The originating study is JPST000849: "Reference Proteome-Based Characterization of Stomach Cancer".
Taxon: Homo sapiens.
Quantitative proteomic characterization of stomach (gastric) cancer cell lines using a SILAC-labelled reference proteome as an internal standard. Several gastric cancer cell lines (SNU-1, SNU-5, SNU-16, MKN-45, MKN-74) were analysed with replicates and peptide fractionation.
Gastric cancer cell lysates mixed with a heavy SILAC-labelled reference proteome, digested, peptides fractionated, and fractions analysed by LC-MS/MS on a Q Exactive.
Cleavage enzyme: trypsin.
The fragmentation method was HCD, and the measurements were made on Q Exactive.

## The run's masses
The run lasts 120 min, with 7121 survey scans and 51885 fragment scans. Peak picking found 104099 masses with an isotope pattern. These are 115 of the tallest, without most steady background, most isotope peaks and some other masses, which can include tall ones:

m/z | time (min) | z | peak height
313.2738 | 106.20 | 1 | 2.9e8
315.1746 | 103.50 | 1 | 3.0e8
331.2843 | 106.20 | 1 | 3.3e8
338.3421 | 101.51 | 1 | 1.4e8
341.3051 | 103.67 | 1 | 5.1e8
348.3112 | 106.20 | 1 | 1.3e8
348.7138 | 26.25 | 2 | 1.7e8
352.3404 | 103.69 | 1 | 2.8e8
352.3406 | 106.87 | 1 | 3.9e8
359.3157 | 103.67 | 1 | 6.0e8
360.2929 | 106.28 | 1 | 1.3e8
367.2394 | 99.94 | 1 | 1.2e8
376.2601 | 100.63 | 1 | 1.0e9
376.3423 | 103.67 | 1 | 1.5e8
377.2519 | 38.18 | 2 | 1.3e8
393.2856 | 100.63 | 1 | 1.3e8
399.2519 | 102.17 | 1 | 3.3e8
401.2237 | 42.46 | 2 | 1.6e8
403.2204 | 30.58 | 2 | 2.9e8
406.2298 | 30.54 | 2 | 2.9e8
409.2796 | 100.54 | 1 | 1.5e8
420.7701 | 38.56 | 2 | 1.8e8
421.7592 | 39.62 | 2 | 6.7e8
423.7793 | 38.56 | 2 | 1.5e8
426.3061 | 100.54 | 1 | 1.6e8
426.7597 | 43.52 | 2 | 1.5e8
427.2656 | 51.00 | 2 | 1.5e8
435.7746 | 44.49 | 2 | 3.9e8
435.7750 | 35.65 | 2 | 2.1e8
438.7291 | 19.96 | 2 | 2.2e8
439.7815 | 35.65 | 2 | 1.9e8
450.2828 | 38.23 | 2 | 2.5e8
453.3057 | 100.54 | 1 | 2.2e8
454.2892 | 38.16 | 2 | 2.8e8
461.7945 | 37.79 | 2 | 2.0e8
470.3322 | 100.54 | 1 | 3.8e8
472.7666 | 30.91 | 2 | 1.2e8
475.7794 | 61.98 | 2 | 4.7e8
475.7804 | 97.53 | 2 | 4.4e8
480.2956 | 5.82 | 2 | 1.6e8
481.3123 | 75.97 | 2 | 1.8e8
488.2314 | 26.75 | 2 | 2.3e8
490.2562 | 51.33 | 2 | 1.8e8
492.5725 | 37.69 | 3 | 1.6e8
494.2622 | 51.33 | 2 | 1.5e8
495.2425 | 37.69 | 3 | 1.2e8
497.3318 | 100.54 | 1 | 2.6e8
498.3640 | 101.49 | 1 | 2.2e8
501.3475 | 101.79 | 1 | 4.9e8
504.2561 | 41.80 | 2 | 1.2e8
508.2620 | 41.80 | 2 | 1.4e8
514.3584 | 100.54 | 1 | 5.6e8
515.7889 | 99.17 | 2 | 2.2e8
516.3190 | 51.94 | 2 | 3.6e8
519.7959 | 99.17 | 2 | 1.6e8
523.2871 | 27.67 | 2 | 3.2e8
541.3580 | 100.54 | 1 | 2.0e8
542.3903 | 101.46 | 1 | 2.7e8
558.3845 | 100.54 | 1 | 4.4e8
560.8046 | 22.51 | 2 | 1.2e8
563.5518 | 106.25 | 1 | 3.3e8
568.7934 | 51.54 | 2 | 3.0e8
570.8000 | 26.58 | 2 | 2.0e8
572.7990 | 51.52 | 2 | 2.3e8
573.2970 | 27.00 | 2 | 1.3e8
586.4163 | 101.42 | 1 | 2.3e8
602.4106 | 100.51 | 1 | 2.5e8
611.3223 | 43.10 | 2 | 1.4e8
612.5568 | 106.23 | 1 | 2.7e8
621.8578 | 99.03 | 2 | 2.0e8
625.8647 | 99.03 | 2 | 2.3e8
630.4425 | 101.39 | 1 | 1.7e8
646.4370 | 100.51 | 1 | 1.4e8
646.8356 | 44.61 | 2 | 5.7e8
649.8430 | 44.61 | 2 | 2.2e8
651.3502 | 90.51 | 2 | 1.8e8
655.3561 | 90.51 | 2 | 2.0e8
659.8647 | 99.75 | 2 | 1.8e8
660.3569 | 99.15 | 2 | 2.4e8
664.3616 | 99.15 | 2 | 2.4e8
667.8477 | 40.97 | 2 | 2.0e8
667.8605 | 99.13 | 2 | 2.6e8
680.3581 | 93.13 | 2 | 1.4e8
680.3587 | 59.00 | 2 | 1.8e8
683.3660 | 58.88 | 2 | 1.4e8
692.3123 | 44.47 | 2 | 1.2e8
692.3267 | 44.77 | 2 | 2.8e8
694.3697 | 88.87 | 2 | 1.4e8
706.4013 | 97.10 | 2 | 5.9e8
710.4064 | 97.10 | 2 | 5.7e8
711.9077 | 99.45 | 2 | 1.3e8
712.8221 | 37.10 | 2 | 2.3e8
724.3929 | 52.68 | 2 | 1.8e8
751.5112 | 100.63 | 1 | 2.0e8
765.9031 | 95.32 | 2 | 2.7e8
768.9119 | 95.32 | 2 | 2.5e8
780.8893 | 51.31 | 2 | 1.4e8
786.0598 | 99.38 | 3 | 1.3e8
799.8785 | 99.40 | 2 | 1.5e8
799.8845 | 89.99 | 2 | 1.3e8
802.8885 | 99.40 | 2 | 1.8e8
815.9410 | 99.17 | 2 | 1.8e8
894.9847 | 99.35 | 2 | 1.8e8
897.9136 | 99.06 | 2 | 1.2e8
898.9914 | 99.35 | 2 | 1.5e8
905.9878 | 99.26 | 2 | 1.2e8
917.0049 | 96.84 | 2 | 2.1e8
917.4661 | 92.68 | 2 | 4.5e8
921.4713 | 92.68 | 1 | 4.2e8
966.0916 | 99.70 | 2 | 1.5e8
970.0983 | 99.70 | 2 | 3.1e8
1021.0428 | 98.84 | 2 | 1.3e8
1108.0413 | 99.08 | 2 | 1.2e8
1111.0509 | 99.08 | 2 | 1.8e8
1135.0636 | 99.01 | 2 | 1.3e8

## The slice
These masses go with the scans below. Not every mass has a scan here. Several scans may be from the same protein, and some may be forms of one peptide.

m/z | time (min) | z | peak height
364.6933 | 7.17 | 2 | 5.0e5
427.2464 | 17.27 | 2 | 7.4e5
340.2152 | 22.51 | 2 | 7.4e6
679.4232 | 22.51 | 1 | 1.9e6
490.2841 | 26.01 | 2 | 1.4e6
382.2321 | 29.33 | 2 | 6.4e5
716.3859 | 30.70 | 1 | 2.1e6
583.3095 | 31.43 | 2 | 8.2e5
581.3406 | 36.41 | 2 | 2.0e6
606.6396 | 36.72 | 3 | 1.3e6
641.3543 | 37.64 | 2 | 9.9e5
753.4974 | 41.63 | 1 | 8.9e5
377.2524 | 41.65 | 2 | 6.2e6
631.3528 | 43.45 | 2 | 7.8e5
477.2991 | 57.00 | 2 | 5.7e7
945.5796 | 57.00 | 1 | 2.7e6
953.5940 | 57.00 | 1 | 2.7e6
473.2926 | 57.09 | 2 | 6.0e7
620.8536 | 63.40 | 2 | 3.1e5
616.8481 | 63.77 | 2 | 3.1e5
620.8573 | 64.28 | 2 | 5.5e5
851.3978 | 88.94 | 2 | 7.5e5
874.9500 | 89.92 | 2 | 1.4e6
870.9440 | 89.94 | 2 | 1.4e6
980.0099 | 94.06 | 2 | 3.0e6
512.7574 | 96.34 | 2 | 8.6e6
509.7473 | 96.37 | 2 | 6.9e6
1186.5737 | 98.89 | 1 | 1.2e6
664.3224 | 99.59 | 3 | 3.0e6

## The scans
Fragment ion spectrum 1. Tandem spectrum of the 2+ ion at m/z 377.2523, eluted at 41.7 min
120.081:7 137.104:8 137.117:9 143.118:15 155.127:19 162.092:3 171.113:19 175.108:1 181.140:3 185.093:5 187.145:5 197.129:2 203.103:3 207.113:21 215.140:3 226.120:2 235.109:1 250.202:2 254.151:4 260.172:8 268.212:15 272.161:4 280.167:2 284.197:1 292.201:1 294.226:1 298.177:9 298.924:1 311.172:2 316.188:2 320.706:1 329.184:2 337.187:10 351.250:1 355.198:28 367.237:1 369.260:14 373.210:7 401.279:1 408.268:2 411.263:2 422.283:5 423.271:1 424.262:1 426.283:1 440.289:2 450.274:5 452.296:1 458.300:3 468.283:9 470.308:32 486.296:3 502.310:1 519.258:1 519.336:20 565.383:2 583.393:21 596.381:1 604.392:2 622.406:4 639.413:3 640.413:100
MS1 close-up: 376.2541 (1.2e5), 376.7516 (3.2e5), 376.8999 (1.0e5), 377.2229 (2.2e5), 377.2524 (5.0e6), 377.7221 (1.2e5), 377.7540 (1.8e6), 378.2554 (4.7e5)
Identified fragments: 137.117 is y1-H2O | 143.118 is a2 | 155.127 is y1 | 171.113 is b2 | 175.108 is TT-CO internal | 185.093 is TT-H2O internal | 187.145 is IT-CO internal | 197.129 is IT-H2O internal | 203.103 is TT internal | 215.140 is IT internal | 250.202 is y2-H2O | 254.151 is GIT-H2O internal | 268.212 is y2 | 272.161 is GIT internal | 284.197 is b3 | 292.201 is y5^2 | 298.177 is ITT-H2O internal | 316.188 is ITT internal | 351.250 is y3-H2O | 367.237 is b4-H2O | 369.260 is y3 | 373.210 is GITT internal | 452.296 is y4-H2O | 458.300 is a5 | 468.283 is b5-H2O | 470.308 is y4 | 486.296 is b5 | 565.383 is y5-H2O | 583.393 is y5 | 622.406 is y6-H2O | 640.413 is y6
Potential peptides: {"LGITTIK(+8)": "confident, 99%"}

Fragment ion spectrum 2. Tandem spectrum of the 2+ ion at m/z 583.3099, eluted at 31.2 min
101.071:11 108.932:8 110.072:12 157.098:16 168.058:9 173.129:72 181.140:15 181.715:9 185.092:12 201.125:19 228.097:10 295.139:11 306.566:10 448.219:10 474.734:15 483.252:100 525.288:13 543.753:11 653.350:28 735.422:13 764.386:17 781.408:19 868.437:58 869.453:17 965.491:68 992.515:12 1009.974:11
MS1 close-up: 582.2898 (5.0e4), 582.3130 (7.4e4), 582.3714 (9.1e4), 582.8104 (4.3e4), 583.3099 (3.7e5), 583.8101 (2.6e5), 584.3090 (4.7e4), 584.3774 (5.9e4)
Identified fragments: 101.071 is Q immonium | 157.098 is PS-CO internal | 173.129 is a2 | 181.140 is y1 | 185.092 is PS internal | 201.125 is b2 | 474.734 is y8-NH3^2 | 483.252 is y8^2 | 525.288 is y4 | 653.350 is y5 | 764.386 is y6-NH3 | 781.408 is y6 | 868.437 is y7 | 965.491 is y8
Potential peptides: {"SLPSQQMVNR(+6)": "confident, 99%"}

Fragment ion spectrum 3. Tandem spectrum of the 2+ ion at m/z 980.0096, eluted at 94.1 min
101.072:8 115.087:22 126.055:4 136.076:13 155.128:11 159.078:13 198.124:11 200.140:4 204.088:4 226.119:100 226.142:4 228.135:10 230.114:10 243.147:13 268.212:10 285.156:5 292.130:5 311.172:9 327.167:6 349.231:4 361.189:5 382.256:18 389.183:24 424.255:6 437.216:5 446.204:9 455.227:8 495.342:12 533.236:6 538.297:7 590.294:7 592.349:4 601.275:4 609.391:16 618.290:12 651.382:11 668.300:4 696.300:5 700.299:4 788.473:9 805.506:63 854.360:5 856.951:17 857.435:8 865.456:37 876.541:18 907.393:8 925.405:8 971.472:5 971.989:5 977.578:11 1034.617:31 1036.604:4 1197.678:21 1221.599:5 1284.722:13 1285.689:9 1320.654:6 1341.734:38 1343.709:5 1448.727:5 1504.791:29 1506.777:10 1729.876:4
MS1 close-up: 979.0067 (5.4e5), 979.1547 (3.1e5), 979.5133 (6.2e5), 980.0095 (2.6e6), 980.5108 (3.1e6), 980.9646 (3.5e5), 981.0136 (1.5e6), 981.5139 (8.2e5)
Identified fragments: 101.072 is Q immonium | 136.076 is Y immonium | 155.128 is y1 | 159.078 is b2 | 198.124 is PQ-CO internal | 200.140 is NL-CO internal | 226.119 is PQ internal | 228.135 is NL internal | 230.114 is b3 | 268.212 is y2 | 292.130 is QY internal | 311.172 is PVN internal | 327.167 is b4 | 382.256 is y3 | 389.183 is PQY internal | 424.255 is PVNL internal | 437.216 is b5-H2O | 446.204 is PQYG internal | 455.227 is b5 | 495.342 is y4 | 533.236 is PQYGS internal | 538.297 is PVNLN internal | 590.294 is a6 | 592.349 is y5-NH3 | 609.391 is y5 | 618.290 is b6 | 651.382 is PVNLNI internal | 696.300 is PQYGSY internal | 788.473 is y7-NH3 | 805.506 is y7 | 856.951 is y16-NH3^2 | 865.456 is y16^2 | 876.541 is y8 | 907.393 is b9-H2O | 925.405 is b9 | 977.578 is y9 | 1034.617 is y10 | 1197.678 is y11 | 1284.722 is y12 | 1341.734 is y13 | 1504.791 is y14
Potential peptides: {"TGAPQYGSYGTAPVNLNIK(+8)": "confident, 99%"}

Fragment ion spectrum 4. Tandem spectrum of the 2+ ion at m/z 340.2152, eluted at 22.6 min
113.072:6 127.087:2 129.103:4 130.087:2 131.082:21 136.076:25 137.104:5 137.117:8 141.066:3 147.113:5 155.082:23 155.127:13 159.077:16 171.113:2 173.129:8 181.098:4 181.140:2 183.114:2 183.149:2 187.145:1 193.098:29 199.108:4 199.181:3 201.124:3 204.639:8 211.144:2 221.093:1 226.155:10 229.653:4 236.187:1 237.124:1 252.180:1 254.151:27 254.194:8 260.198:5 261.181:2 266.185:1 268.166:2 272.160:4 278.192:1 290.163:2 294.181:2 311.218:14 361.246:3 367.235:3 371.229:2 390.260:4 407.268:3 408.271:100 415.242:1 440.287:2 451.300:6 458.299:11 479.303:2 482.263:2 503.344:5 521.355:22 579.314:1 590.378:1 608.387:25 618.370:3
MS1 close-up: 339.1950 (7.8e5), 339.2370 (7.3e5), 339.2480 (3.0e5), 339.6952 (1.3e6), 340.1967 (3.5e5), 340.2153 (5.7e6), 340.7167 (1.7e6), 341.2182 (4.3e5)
Identified fragments: 127.087 is PG-CO internal | 131.082 is a2 | 137.117 is y1-H2O | 141.066 is b2-H2O | 155.082 is PG internal | 155.127 is y1 | 159.077 is b2 | 173.129 is SL-CO internal | 183.114 is SL-H2O internal | 183.149 is LP-CO internal | 201.124 is SL internal | 204.639 is y4^2 | 211.144 is LP internal | 236.187 is y2-H2O | 254.151 is b3-H2O | 254.194 is y2 | 261.181 is y5^2 | 268.166 is LPG internal | 272.160 is b3 | 311.218 is y3 | 367.235 is LPGV internal | 390.260 is y4-H2O | 408.271 is y4 | 521.355 is y5 | 590.378 is y6-H2O | 608.387 is y6
Potential peptides: {"ASLPGVK(+8)": "confident, 99%"}

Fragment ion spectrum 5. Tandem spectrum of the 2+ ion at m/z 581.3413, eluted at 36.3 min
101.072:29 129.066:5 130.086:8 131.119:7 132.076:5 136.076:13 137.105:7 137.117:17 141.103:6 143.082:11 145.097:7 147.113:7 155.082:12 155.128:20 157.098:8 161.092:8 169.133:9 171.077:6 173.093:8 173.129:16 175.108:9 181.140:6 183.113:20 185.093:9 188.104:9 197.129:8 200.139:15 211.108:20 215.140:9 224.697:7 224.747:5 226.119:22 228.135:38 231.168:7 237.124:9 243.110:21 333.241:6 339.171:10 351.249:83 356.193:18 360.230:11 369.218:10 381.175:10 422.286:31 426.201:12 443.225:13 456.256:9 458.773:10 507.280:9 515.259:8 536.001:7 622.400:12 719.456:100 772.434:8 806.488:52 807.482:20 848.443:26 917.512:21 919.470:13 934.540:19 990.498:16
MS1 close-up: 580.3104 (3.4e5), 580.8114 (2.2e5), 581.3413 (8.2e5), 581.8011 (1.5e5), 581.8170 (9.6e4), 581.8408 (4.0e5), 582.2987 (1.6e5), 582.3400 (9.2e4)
Identified fragments: 101.072 is Q immonium | 137.117 is y1-H2O | 155.128 is y1 | 157.098 is SP-CO internal | 169.133 is PV-CO internal | 185.093 is SP internal | 197.129 is PV internal | 200.139 is a2 | 211.108 is b2-NH3 | 228.135 is b2 | 243.110 is NQ internal | 333.241 is y3-H2O | 339.171 is b3-NH3 | 351.249 is y3 | 356.193 is b3 | 360.230 is y7^2 | 422.286 is y4 | 426.201 is b4-NH3 | 443.225 is b4 | 458.773 is y9-H2O^2 | 622.400 is y6 | 719.456 is y7 | 806.488 is y8 | 934.540 is y9
Potential peptides: {"LNQSPSLAPVK(+8)": "confident, 99%"}

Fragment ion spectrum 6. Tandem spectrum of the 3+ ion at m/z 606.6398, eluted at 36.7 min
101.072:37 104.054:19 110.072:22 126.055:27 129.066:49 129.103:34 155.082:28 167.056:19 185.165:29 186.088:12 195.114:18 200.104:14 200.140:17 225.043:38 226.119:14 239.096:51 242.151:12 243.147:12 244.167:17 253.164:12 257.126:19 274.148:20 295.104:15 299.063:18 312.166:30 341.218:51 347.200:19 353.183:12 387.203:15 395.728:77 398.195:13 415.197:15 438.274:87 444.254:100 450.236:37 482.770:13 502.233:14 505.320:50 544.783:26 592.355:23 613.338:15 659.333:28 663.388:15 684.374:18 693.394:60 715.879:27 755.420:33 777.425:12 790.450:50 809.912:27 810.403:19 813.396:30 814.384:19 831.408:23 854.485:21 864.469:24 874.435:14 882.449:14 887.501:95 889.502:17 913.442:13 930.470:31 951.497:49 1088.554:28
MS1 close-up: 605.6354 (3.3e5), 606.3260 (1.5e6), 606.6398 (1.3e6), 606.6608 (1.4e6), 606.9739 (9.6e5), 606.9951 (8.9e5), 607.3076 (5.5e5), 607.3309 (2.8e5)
Identified fragments: 101.072 is a2 | 104.054 is M immonium | 110.072 is H immonium | 129.066 is b2 | 186.088 is GAG internal | 200.104 is b3 | 253.164 is y4^2 | 257.126 is b4 | 505.320 is y4 | 544.783 is y10^2 | 592.355 is y5 | 659.333 is y12^2 | 663.388 is y6 | 715.879 is y13^2 | 777.425 is y7 | 809.912 is y15^2 | 864.469 is y8 | 951.497 is y9 | 1088.554 is y10
Potential peptides: {"AGAGMITQHSSNASPINR(+6)": "confident, 99%"}

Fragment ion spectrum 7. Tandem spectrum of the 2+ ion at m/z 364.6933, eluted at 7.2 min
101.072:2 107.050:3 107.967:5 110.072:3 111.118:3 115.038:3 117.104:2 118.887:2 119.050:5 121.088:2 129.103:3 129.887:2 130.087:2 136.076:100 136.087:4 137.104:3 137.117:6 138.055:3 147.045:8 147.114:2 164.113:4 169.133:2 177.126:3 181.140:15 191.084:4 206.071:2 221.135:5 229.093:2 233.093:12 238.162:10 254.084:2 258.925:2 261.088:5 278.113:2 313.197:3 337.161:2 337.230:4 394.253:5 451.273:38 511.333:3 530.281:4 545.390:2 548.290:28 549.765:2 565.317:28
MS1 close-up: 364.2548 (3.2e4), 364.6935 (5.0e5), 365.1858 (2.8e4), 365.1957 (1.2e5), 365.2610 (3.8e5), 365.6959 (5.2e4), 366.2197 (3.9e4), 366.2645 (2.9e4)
Identified fragments: 136.076 is Y immonium | 164.113 is y1-NH3 | 181.140 is y1 | 221.135 is y2-NH3 | 229.093 is NGG internal | 238.162 is y2 | 261.088 is b2-NH3 | 278.113 is b2 | 337.230 is y3 | 394.253 is y4 | 451.273 is y5 | 548.290 is y6-NH3 | 565.317 is y6
Potential peptides: {"YNGGVGR(+6)": "confident, 99%"}

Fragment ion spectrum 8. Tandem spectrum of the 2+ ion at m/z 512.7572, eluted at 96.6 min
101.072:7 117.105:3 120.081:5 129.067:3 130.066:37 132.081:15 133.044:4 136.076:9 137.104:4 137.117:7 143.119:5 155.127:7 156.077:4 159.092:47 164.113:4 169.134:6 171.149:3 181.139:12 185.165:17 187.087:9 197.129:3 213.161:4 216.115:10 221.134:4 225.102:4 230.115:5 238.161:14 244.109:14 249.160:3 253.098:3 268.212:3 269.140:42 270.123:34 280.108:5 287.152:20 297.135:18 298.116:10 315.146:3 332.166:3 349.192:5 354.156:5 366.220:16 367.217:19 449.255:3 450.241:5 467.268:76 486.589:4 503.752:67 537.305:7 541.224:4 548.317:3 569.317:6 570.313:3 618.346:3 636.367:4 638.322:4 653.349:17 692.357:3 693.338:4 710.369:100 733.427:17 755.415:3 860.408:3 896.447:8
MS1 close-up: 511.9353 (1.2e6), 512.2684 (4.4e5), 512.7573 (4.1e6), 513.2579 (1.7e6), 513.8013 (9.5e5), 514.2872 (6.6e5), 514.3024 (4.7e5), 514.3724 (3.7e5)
Identified fragments: 101.072 is a1 | 159.092 is W immonium | 164.113 is y1-NH3 | 181.139 is y1 | 216.115 is WG-CO internal | 221.134 is y2-NH3 | 230.115 is TQ internal | 238.161 is y2 | 244.109 is WG internal | 287.152 is a2 | 297.135 is b2-H2O | 298.116 is b2-NH3 | 315.146 is b2 | 349.192 is y3-NH3 | 354.156 is b3-H2O | 366.220 is y3 | 449.255 is y4-H2O | 450.241 is y4-NH3 | 467.268 is y4 | 503.752 is prec-H2O^2 | 541.224 is b4-NH3 | 653.349 is y5 | 692.357 is y6-H2O | 693.338 is y6-NH3 | 710.369 is y6 | 896.447 is y7
Potential peptides: {"QWGWTQGR(+6)": "confident, 99%"}

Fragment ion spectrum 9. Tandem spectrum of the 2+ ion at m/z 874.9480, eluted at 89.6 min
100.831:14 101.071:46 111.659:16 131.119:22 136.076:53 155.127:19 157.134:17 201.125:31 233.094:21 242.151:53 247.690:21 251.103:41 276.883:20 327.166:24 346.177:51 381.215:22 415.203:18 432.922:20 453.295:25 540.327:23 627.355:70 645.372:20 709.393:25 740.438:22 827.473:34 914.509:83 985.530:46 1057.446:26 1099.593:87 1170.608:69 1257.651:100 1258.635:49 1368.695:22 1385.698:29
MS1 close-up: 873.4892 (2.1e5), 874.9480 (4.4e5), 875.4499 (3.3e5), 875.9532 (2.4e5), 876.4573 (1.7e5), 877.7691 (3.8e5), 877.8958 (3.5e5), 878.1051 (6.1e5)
Identified fragments: 101.071 is Q immonium | 136.076 is Y immonium | 155.127 is y1 | 201.125 is SL internal | 233.094 is b2-H2O | 242.151 is LQ internal | 251.103 is b2 | 346.177 is b3-H2O | 453.295 is y4 | 540.327 is y5 | 627.355 is y6 | 740.438 is y7 | 827.473 is y8 | 914.509 is y9 | 985.530 is y10 | 1099.593 is y11 | 1170.608 is y12 | 1257.651 is y13 | 1368.695 is y14-NH3 | 1385.698 is y14
Potential peptides: {"YSLQSANASSLSSGQLK(+8)": "confident, 99%"}

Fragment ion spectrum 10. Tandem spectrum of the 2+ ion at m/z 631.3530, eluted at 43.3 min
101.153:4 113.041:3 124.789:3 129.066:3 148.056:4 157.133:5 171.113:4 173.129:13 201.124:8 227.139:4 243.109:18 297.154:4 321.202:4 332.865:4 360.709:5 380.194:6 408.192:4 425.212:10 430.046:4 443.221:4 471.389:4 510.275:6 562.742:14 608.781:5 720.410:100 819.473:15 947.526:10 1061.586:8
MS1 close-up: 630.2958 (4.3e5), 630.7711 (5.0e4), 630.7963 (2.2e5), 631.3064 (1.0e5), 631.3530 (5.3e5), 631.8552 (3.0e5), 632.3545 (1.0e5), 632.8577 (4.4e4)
Identified fragments: 129.066 is GA internal | 171.113 is AV internal | 173.129 is a2 | 201.124 is b2 | 243.109 is NGA internal | 297.154 is b3-H2O | 360.709 is y7^2 | 425.212 is b5-H2O | 443.221 is b5 | 510.275 is y5 | 720.410 is y7 | 819.473 is y8 | 947.526 is y10 | 1061.586 is y11
Potential peptides: {"SLNGAVPLGSNAR(+6)": "fairly confident, 90%"}

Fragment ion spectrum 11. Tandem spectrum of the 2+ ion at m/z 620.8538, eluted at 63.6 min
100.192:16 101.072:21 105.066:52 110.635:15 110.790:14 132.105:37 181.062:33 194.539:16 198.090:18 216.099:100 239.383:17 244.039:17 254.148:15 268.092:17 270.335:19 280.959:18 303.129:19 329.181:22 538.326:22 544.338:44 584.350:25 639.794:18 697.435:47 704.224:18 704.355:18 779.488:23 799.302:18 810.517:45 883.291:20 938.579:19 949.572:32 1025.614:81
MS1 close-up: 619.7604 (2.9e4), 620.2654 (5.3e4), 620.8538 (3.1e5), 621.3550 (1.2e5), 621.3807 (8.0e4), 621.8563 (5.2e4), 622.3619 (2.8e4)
Identified fragments: 101.072 is Q immonium | 198.090 is b2-H2O | 216.099 is b2 | 303.129 is b3 | 329.181 is SQL internal | 584.350 is y5 | 697.435 is y6 | 810.517 is y7 | 938.579 is y8 | 1025.614 is y9
Potential peptides: {"SQSQLLNTLTK(+8)": "confident, 99%"}

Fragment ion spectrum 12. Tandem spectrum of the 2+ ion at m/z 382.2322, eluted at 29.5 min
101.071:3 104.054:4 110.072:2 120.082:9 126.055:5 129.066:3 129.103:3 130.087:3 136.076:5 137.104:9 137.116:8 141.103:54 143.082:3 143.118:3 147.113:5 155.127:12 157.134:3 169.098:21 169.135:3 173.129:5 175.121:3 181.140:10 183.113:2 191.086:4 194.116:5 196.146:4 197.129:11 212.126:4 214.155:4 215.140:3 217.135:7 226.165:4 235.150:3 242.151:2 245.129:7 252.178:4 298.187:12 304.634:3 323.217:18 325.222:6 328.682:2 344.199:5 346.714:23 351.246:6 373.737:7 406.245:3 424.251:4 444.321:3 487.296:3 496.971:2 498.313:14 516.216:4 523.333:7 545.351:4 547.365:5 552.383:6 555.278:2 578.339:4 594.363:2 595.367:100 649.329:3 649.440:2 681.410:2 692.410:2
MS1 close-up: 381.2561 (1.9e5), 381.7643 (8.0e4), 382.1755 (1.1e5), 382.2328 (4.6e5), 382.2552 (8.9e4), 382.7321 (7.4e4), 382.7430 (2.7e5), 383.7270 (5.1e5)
Identified fragments: 120.082 is F immonium | 141.103 is a2 | 169.098 is b2 | 181.140 is y1 | 217.135 is PF-CO internal | 235.150 is y2-NH3 | 245.129 is PF internal | 252.178 is y2 | 298.187 is y5^2 | 344.199 is PFV internal | 346.714 is y6^2 | 351.246 is y3 | 498.313 is y4 | 578.339 is y5-NH3 | 595.367 is y5
Potential peptides: {"APPFVAR(+6)": "confident, 99%"}

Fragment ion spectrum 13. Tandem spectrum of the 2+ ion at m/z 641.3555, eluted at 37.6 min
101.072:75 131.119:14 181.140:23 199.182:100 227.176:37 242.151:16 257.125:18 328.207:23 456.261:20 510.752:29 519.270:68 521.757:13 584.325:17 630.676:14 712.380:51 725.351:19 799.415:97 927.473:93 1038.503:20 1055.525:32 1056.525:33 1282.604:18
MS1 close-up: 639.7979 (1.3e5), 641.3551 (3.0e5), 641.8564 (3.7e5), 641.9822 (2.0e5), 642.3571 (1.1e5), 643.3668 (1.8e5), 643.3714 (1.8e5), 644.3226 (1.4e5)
Identified fragments: 101.072 is Q immonium | 181.140 is y1 | 199.182 is a2 | 227.176 is b2 | 242.151 is LQ internal | 257.125 is QQ internal | 328.207 is y2 | 456.261 is y3 | 519.270 is y9-H2O^2 | 584.325 is y4 | 712.380 is y6 | 799.415 is y7 | 927.473 is y8 | 1038.503 is y9-NH3 | 1055.525 is y9 | 1056.525 is y9 isotope
Potential peptides: {"LLQQSGAQQFR(+6)": "confident, 99%"}

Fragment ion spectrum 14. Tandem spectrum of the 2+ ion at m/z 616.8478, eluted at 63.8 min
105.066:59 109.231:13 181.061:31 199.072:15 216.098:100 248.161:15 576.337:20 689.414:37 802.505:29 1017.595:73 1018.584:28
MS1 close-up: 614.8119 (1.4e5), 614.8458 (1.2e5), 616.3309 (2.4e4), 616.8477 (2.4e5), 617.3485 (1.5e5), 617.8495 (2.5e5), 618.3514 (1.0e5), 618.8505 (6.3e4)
Compared with scan 11, this peptide measures about 8.01 Da lighter. The peaks in common include that scan's b2. Shifted by that mass: that scan's y5 to 576.337, y6 to 689.414, y7 to 802.505, y9 to 1017.595.
Identified fragments: 199.072 is b2-NH3 | 216.098 is b2 | 248.161 is y2 | 576.337 is y5 | 689.414 is y6 | 802.505 is y7 | 1017.595 is y9
Potential peptides: {"SQSQLLNTLTK": "confident, 99%"}

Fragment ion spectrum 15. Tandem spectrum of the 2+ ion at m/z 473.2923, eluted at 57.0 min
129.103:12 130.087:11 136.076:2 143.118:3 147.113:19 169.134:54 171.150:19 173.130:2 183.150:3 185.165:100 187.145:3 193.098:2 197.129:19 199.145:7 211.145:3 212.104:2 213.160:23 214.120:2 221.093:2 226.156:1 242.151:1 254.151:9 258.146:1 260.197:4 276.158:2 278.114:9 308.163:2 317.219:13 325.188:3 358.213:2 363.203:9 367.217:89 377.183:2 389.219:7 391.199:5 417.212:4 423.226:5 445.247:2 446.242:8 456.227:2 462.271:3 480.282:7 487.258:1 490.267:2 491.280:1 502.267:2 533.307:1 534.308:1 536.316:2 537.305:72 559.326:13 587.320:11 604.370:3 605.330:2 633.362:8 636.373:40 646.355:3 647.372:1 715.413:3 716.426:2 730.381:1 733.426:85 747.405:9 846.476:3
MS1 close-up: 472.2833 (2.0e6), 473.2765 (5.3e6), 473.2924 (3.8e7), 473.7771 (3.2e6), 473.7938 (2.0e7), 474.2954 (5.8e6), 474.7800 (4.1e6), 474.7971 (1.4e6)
Identified fragments: 129.103 is y1-H2O | 130.087 is y1-NH3 | 136.076 is Y immonium | 147.113 is y1 | 169.134 is VP-CO internal | 185.165 is a2 | 193.098 is GY-CO internal | 197.129 is VP internal | 213.160 is b2 | 221.093 is GY internal | 254.151 is PVG internal | 260.197 is y2 | 278.114 is GYG internal | 317.219 is y3 | 367.217 is y7^2 | 377.183 is VGYG internal | 391.199 is GYGI internal | 417.212 is PVGY internal | 462.271 is y4-H2O | 480.282 is y4 | 537.305 is y5 | 587.320 is PVGYGI internal | 636.373 is y6 | 733.426 is y7
Potential peptides: {"LVPVGYGIK": "confident, 99%"}
Likely interfering peptide: VVNPLFEK (2+), giving 199.145 is b2 | 276.158 is y2 | 423.226 is y3 | 633.362 is y5 | 747.405 is y6 | 846.476 is y7

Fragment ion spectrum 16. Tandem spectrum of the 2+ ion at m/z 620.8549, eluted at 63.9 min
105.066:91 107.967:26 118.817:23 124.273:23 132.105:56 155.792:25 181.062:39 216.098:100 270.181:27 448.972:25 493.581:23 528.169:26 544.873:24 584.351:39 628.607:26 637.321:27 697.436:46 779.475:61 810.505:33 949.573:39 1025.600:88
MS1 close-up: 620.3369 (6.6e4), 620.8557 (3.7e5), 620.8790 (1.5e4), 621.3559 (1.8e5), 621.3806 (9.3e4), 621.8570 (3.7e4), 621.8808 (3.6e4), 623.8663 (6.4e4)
Same precursor as scan 11 and at about the same time. The peaks in common include scan 11's b2, y5, y6, y7 and y9.
Identified fragments: 216.098 is b2 | 584.351 is y5 | 697.436 is y6 | 810.505 is y7 | 1025.600 is y9
Potential peptides: {"SQSQLLNTLTK(+8)": "fairly confident, 85%"}

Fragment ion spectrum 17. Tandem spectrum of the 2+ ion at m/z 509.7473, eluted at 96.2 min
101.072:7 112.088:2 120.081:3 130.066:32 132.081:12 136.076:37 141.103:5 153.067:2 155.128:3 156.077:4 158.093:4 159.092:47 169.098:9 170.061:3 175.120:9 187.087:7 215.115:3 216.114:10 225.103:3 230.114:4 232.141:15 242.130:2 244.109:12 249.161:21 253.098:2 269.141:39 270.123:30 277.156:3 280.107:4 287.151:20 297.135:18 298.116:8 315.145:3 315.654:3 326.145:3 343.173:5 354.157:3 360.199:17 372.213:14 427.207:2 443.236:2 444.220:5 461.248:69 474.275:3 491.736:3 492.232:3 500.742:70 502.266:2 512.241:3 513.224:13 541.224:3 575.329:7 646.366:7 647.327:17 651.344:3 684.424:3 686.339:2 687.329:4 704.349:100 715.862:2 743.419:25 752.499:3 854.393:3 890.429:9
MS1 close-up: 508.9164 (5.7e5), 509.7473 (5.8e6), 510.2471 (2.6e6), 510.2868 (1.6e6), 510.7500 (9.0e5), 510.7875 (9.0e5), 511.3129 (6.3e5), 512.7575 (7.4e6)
Against scan 8, the neutral mass is about 6.02 Da lighter. Shared peaks include that scan's b2. Shifted by that mass: scan 8's y1 to 175.120, y2 to 232.141, y3 to 360.199, y4 to 461.248, y5 to 647.327.
Identified fragments: 101.072 is a1 | 112.088 is R-NH3 immonium | 158.093 is y1-NH3 | 159.092 is W immonium | 175.120 is y1 | 215.115 is y2-NH3 | 216.114 is WG-CO internal | 230.114 is TQ internal | 232.141 is y2 | 244.109 is WG internal | 287.151 is a2 | 297.135 is b2-H2O | 298.116 is b2-NH3 | 315.145 is b2 | 315.654 is y5-NH3^2 | 343.173 is y3-NH3 | 354.157 is b3-H2O | 360.199 is y3 | 443.236 is y4-H2O | 444.220 is y4-NH3 | 461.248 is y4 | 500.742 is prec-H2O^2 | 541.224 is b4-NH3 | 647.327 is y5 | 686.339 is y6-H2O | 687.329 is y6-NH3 | 704.349 is y6 | 890.429 is y7
Potential peptides: {"QWGWTQGR": "confident, 99%"}

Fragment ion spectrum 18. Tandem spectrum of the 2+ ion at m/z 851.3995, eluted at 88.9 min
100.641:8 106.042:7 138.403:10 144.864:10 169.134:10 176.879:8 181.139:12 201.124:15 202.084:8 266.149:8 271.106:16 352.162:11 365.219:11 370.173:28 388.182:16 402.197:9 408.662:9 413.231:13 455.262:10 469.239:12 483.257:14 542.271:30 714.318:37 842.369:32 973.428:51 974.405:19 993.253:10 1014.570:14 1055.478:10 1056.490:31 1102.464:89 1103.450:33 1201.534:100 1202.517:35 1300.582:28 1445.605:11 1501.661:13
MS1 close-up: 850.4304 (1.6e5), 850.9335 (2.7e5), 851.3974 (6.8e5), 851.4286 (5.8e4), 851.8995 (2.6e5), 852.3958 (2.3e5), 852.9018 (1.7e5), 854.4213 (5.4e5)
Identified fragments: 181.139 is y1 | 201.124 is b2 | 202.084 is SGG internal | 402.197 is b5 | 413.231 is y3 | 483.257 is b6-H2O | 542.271 is y4 | 714.318 is y6 | 842.369 is y7 | 973.428 is y8 | 1102.464 is y9 | 1201.534 is y10 | 1300.582 is y11 | 1501.661 is y14
Potential peptides: {"ISGGSVVEMQGDEMTR(+6)": "confident, 99%"}

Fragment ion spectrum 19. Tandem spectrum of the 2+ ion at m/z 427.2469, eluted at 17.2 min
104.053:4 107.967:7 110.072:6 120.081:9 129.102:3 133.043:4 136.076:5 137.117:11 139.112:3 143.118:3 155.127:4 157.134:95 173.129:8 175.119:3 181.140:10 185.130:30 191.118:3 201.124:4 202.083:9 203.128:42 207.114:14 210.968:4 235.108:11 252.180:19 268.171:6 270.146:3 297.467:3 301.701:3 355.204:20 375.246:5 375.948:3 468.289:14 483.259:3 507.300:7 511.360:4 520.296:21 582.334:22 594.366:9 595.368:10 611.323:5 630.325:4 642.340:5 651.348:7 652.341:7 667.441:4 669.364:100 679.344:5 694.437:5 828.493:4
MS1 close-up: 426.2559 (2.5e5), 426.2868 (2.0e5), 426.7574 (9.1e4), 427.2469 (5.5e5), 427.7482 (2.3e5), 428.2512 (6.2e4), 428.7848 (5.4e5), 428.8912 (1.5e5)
Identified fragments: 157.134 is a2 | 173.129 is LS-CO internal | 181.140 is y1 | 185.130 is b2 | 201.124 is LS internal | 202.083 is SN internal | 268.171 is y2 | 355.204 is y3 | 468.289 is y4 | 582.334 is y5 | 651.348 is y6-H2O | 652.341 is y6-NH3 | 669.364 is y6
Potential peptides: {"ALSNLSSR(+6)": "confident, 99%"}

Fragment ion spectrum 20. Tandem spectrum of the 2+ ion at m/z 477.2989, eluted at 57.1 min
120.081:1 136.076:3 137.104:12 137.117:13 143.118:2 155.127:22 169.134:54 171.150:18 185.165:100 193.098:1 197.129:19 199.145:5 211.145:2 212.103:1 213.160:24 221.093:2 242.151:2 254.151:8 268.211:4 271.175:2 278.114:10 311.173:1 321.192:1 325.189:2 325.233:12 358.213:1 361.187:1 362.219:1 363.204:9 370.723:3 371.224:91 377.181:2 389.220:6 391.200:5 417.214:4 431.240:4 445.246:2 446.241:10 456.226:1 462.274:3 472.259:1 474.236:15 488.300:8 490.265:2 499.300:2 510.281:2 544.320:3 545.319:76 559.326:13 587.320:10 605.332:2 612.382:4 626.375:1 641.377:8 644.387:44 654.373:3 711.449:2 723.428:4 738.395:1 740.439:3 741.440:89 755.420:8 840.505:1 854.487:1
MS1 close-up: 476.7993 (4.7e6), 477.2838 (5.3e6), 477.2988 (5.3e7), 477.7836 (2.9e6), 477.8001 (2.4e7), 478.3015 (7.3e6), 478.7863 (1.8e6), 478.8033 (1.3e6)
Relative to scan 15, the neutral mass is about 8.01 Da heavier. Shared peaks include scan 15's b2. Moved by the same mass: scan 15's y1 to 155.127, y2 to 268.211, y3 to 325.233, y4 to 488.300, y5 to 545.319.
Identified fragments: 136.076 is Y immonium | 137.117 is y1-H2O | 155.127 is y1 | 169.134 is VP-CO internal | 185.165 is a2 | 193.098 is GY-CO internal | 197.129 is VP internal | 213.160 is b2 | 221.093 is GY internal | 254.151 is PVG internal | 268.211 is y2 | 278.114 is GYG internal | 325.233 is y3 | 371.224 is y7^2 | 377.181 is VGYG internal | 391.200 is GYGI internal | 417.214 is PVGY internal | 474.236 is PVGYG internal | 488.300 is y4 | 545.319 is y5 | 587.320 is PVGYGI internal | 644.387 is y6 | 741.440 is y7 | 840.505 is y8
Potential peptides: {"LVPVGYGIK(+8)": "confident, 99%"}

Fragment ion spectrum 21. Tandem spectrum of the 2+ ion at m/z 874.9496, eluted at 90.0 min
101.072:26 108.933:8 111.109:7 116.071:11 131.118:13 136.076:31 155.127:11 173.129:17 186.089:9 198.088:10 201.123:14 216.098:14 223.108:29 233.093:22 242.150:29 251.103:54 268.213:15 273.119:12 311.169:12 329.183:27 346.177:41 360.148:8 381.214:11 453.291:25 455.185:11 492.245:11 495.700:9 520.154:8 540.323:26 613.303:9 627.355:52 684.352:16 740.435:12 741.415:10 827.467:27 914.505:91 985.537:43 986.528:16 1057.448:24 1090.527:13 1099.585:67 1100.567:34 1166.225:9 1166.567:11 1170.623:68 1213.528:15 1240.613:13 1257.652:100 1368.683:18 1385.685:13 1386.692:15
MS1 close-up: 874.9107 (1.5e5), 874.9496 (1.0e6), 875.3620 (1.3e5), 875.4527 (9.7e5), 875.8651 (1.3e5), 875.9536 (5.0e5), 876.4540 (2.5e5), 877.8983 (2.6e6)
The same precursor as scan 9 and at about the same time. Shared peaks include that scan's y6, y7, y8, y9, y10, y11, y12 and y13.
Identified fragments: 101.072 is Q immonium | 136.076 is Y immonium | 155.127 is y1 | 173.129 is SL-CO internal | 186.089 is AN internal | 198.088 is QS-H2O internal | 201.123 is SL internal | 216.098 is QS internal | 223.108 is a2 | 233.093 is b2-H2O | 242.150 is LQ internal | 251.103 is b2 | 268.213 is y2 | 273.119 is SAN internal | 311.169 is SLQ-H2O internal | 329.183 is SLQ internal | 346.177 is b3-H2O | 453.291 is y4 | 492.245 is b4 | 540.323 is y5 | 627.355 is y6 | 684.352 is y14-H2O^2 | 740.435 is y7 | 827.467 is y8 | 914.505 is y9 | 985.537 is y10 | 1099.585 is y11 | 1170.623 is y12 | 1240.613 is y13-NH3 | 1257.652 is y13 | 1368.683 is y14-NH3
Potential peptides: {"YSLQSANASSLSSGQLK(+8)": "confident, 99%"}

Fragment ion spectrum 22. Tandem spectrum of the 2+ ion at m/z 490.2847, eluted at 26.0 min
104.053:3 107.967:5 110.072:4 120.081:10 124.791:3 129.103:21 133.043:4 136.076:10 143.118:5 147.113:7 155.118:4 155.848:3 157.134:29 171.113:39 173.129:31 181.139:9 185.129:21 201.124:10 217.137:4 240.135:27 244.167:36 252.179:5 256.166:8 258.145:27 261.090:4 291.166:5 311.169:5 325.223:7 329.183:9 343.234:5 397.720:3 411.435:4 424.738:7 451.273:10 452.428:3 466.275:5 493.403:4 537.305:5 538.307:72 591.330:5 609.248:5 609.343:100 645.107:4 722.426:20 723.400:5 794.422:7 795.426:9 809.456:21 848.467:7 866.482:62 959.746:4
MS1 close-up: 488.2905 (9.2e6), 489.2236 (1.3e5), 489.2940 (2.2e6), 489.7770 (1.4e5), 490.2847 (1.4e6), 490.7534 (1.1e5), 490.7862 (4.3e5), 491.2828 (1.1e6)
Identified fragments: 143.118 is a2 | 157.134 is LA-CO internal | 171.113 is b2 | 173.129 is SL-CO internal | 181.139 is y1 | 185.129 is LA internal | 201.124 is SL internal | 240.135 is b3-H2O | 258.145 is b3 | 329.183 is GSLA internal | 424.738 is y9-H2O^2 | 451.273 is y4 | 538.307 is y5 | 591.330 is y6-H2O | 609.343 is y6 | 722.426 is y7 | 809.456 is y8 | 848.467 is y9-H2O | 866.482 is y9
Potential peptides: {"IGSLASGNVR(+6)": "confident, 99%"}

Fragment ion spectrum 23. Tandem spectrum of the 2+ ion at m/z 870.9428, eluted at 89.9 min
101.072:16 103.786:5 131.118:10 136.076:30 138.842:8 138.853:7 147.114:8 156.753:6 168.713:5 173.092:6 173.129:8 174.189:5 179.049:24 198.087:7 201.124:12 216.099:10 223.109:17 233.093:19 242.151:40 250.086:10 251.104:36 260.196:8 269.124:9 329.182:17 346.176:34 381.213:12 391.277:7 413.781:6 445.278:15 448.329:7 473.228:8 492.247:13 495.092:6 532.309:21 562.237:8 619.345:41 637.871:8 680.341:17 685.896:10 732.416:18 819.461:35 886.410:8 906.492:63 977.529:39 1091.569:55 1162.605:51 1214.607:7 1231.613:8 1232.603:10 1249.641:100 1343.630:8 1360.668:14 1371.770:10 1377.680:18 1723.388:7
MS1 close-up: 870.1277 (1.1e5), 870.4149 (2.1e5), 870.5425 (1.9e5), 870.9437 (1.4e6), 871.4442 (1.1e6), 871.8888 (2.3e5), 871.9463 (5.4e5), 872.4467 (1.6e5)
Against scan 9, the neutral mass is about 8.01 Da lighter. Shared peaks include that scan's b2. Shifted by that mass: scan 9's y1 to 147.114, y4 to 445.278, y5 to 532.309, y6 to 619.345, y7 to 732.416.
Identified fragments: 101.072 is Q immonium | 136.076 is Y immonium | 147.114 is y1 | 173.129 is SL-CO internal | 198.087 is QS-H2O internal | 201.124 is SL internal | 216.099 is QS internal | 223.109 is a2 | 233.093 is b2-H2O | 242.151 is LQ internal | 251.104 is b2 | 260.196 is y2 | 329.182 is SLQ internal | 346.176 is b3-H2O | 445.278 is y4 | 492.247 is b4 | 532.309 is y5 | 619.345 is y6 | 680.341 is y14-H2O^2 | 732.416 is y7 | 819.461 is y8 | 906.492 is y9 | 977.529 is y10 | 1091.569 is y11 | 1162.605 is y12 | 1231.613 is y13-H2O | 1232.603 is y13-NH3 | 1249.641 is y13 | 1360.668 is y14-NH3 | 1377.680 is y14
Potential peptides: {"YSLQSANASSLSSGQLK": "confident, 99%"}

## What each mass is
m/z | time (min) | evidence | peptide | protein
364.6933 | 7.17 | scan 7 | YNGGVGR(+6) | RPL17
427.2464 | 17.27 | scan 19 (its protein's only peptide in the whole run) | ALSNLSSR(+6) | CDS2 (rests on one peptide)
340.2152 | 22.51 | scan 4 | ASLPGVK(+8) | EEF1B2
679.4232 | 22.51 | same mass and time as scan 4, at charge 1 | ASLPGVK(+8) | EEF1B2
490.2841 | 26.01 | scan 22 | IGSLASGNVR(+6) | ADNP
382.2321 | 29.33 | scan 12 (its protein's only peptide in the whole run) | APPFVAR(+6) | POLDIP2 (rests on one peptide)
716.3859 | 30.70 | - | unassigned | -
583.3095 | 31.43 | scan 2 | SLPSQQMVNR(+6) | ADNP
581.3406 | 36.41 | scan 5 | LNQSPSLAPVK(+8) | ADNP
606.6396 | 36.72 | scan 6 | AGAGMITQHSSNASPINR(+6) | SLTM
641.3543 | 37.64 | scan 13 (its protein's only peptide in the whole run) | LLQQSGAQQFR(+6) | FYTTD1 (rests on one peptide)
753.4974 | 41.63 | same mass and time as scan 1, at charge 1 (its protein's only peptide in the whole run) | LGITTIK(+8) | GATM (rests on one peptide)
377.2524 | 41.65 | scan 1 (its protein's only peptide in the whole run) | LGITTIK(+8) | GATM (rests on one peptide)
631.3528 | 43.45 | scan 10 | SLNGAVPLGSNAR(+6) | ADNP
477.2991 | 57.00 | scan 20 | LVPVGYGIK(+8) | EEF1B2
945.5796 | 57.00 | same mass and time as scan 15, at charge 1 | LVPVGYGIK | EEF1B2
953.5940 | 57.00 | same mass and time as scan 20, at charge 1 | LVPVGYGIK(+8) | EEF1B2
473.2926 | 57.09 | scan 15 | LVPVGYGIK | EEF1B2
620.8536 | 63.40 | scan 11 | SQSQLLNTLTK(+8) | UTP25
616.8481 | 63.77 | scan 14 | SQSQLLNTLTK | UTP25
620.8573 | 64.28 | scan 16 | SQSQLLNTLTK(+8) | UTP25
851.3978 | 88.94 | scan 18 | ISGGSVVEMQGDEMTR(+6) | IDH1
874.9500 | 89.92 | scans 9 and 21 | YSLQSANASSLSSGQLK(+8) | ADNP
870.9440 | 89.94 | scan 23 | YSLQSANASSLSSGQLK | ADNP
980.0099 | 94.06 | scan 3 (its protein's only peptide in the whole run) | TGAPQYGSYGTAPVNLNIK(+8) | FIP1L1 (rests on one peptide)
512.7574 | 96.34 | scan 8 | QWGWTQGR(+6) | RPL17
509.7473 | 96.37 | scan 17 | QWGWTQGR | RPL17
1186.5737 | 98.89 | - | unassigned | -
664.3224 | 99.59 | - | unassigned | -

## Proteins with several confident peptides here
- Scans 2, 5, 9, 10, 21, 22 and 23: 5 peptides of Activity-dependent neuroprotector homeobox protein (ADNP, Q9H2P0). These scans cover residues 204-216, 287-306, 392-408 and 706-716 of its 1102 residues.
- Scans 4, 15 and 20: 2 peptides of Elongation factor 1-beta (EEF1B2, P24534). These scans cover residues 67-73 and 177-185 of its 225 residues.
- Scans 7, 8 and 17: 2 peptides of Large ribosomal subunit protein uL22 (RPL17, P18621). These scans cover residues 63-69 and 75-82 of its 184 residues.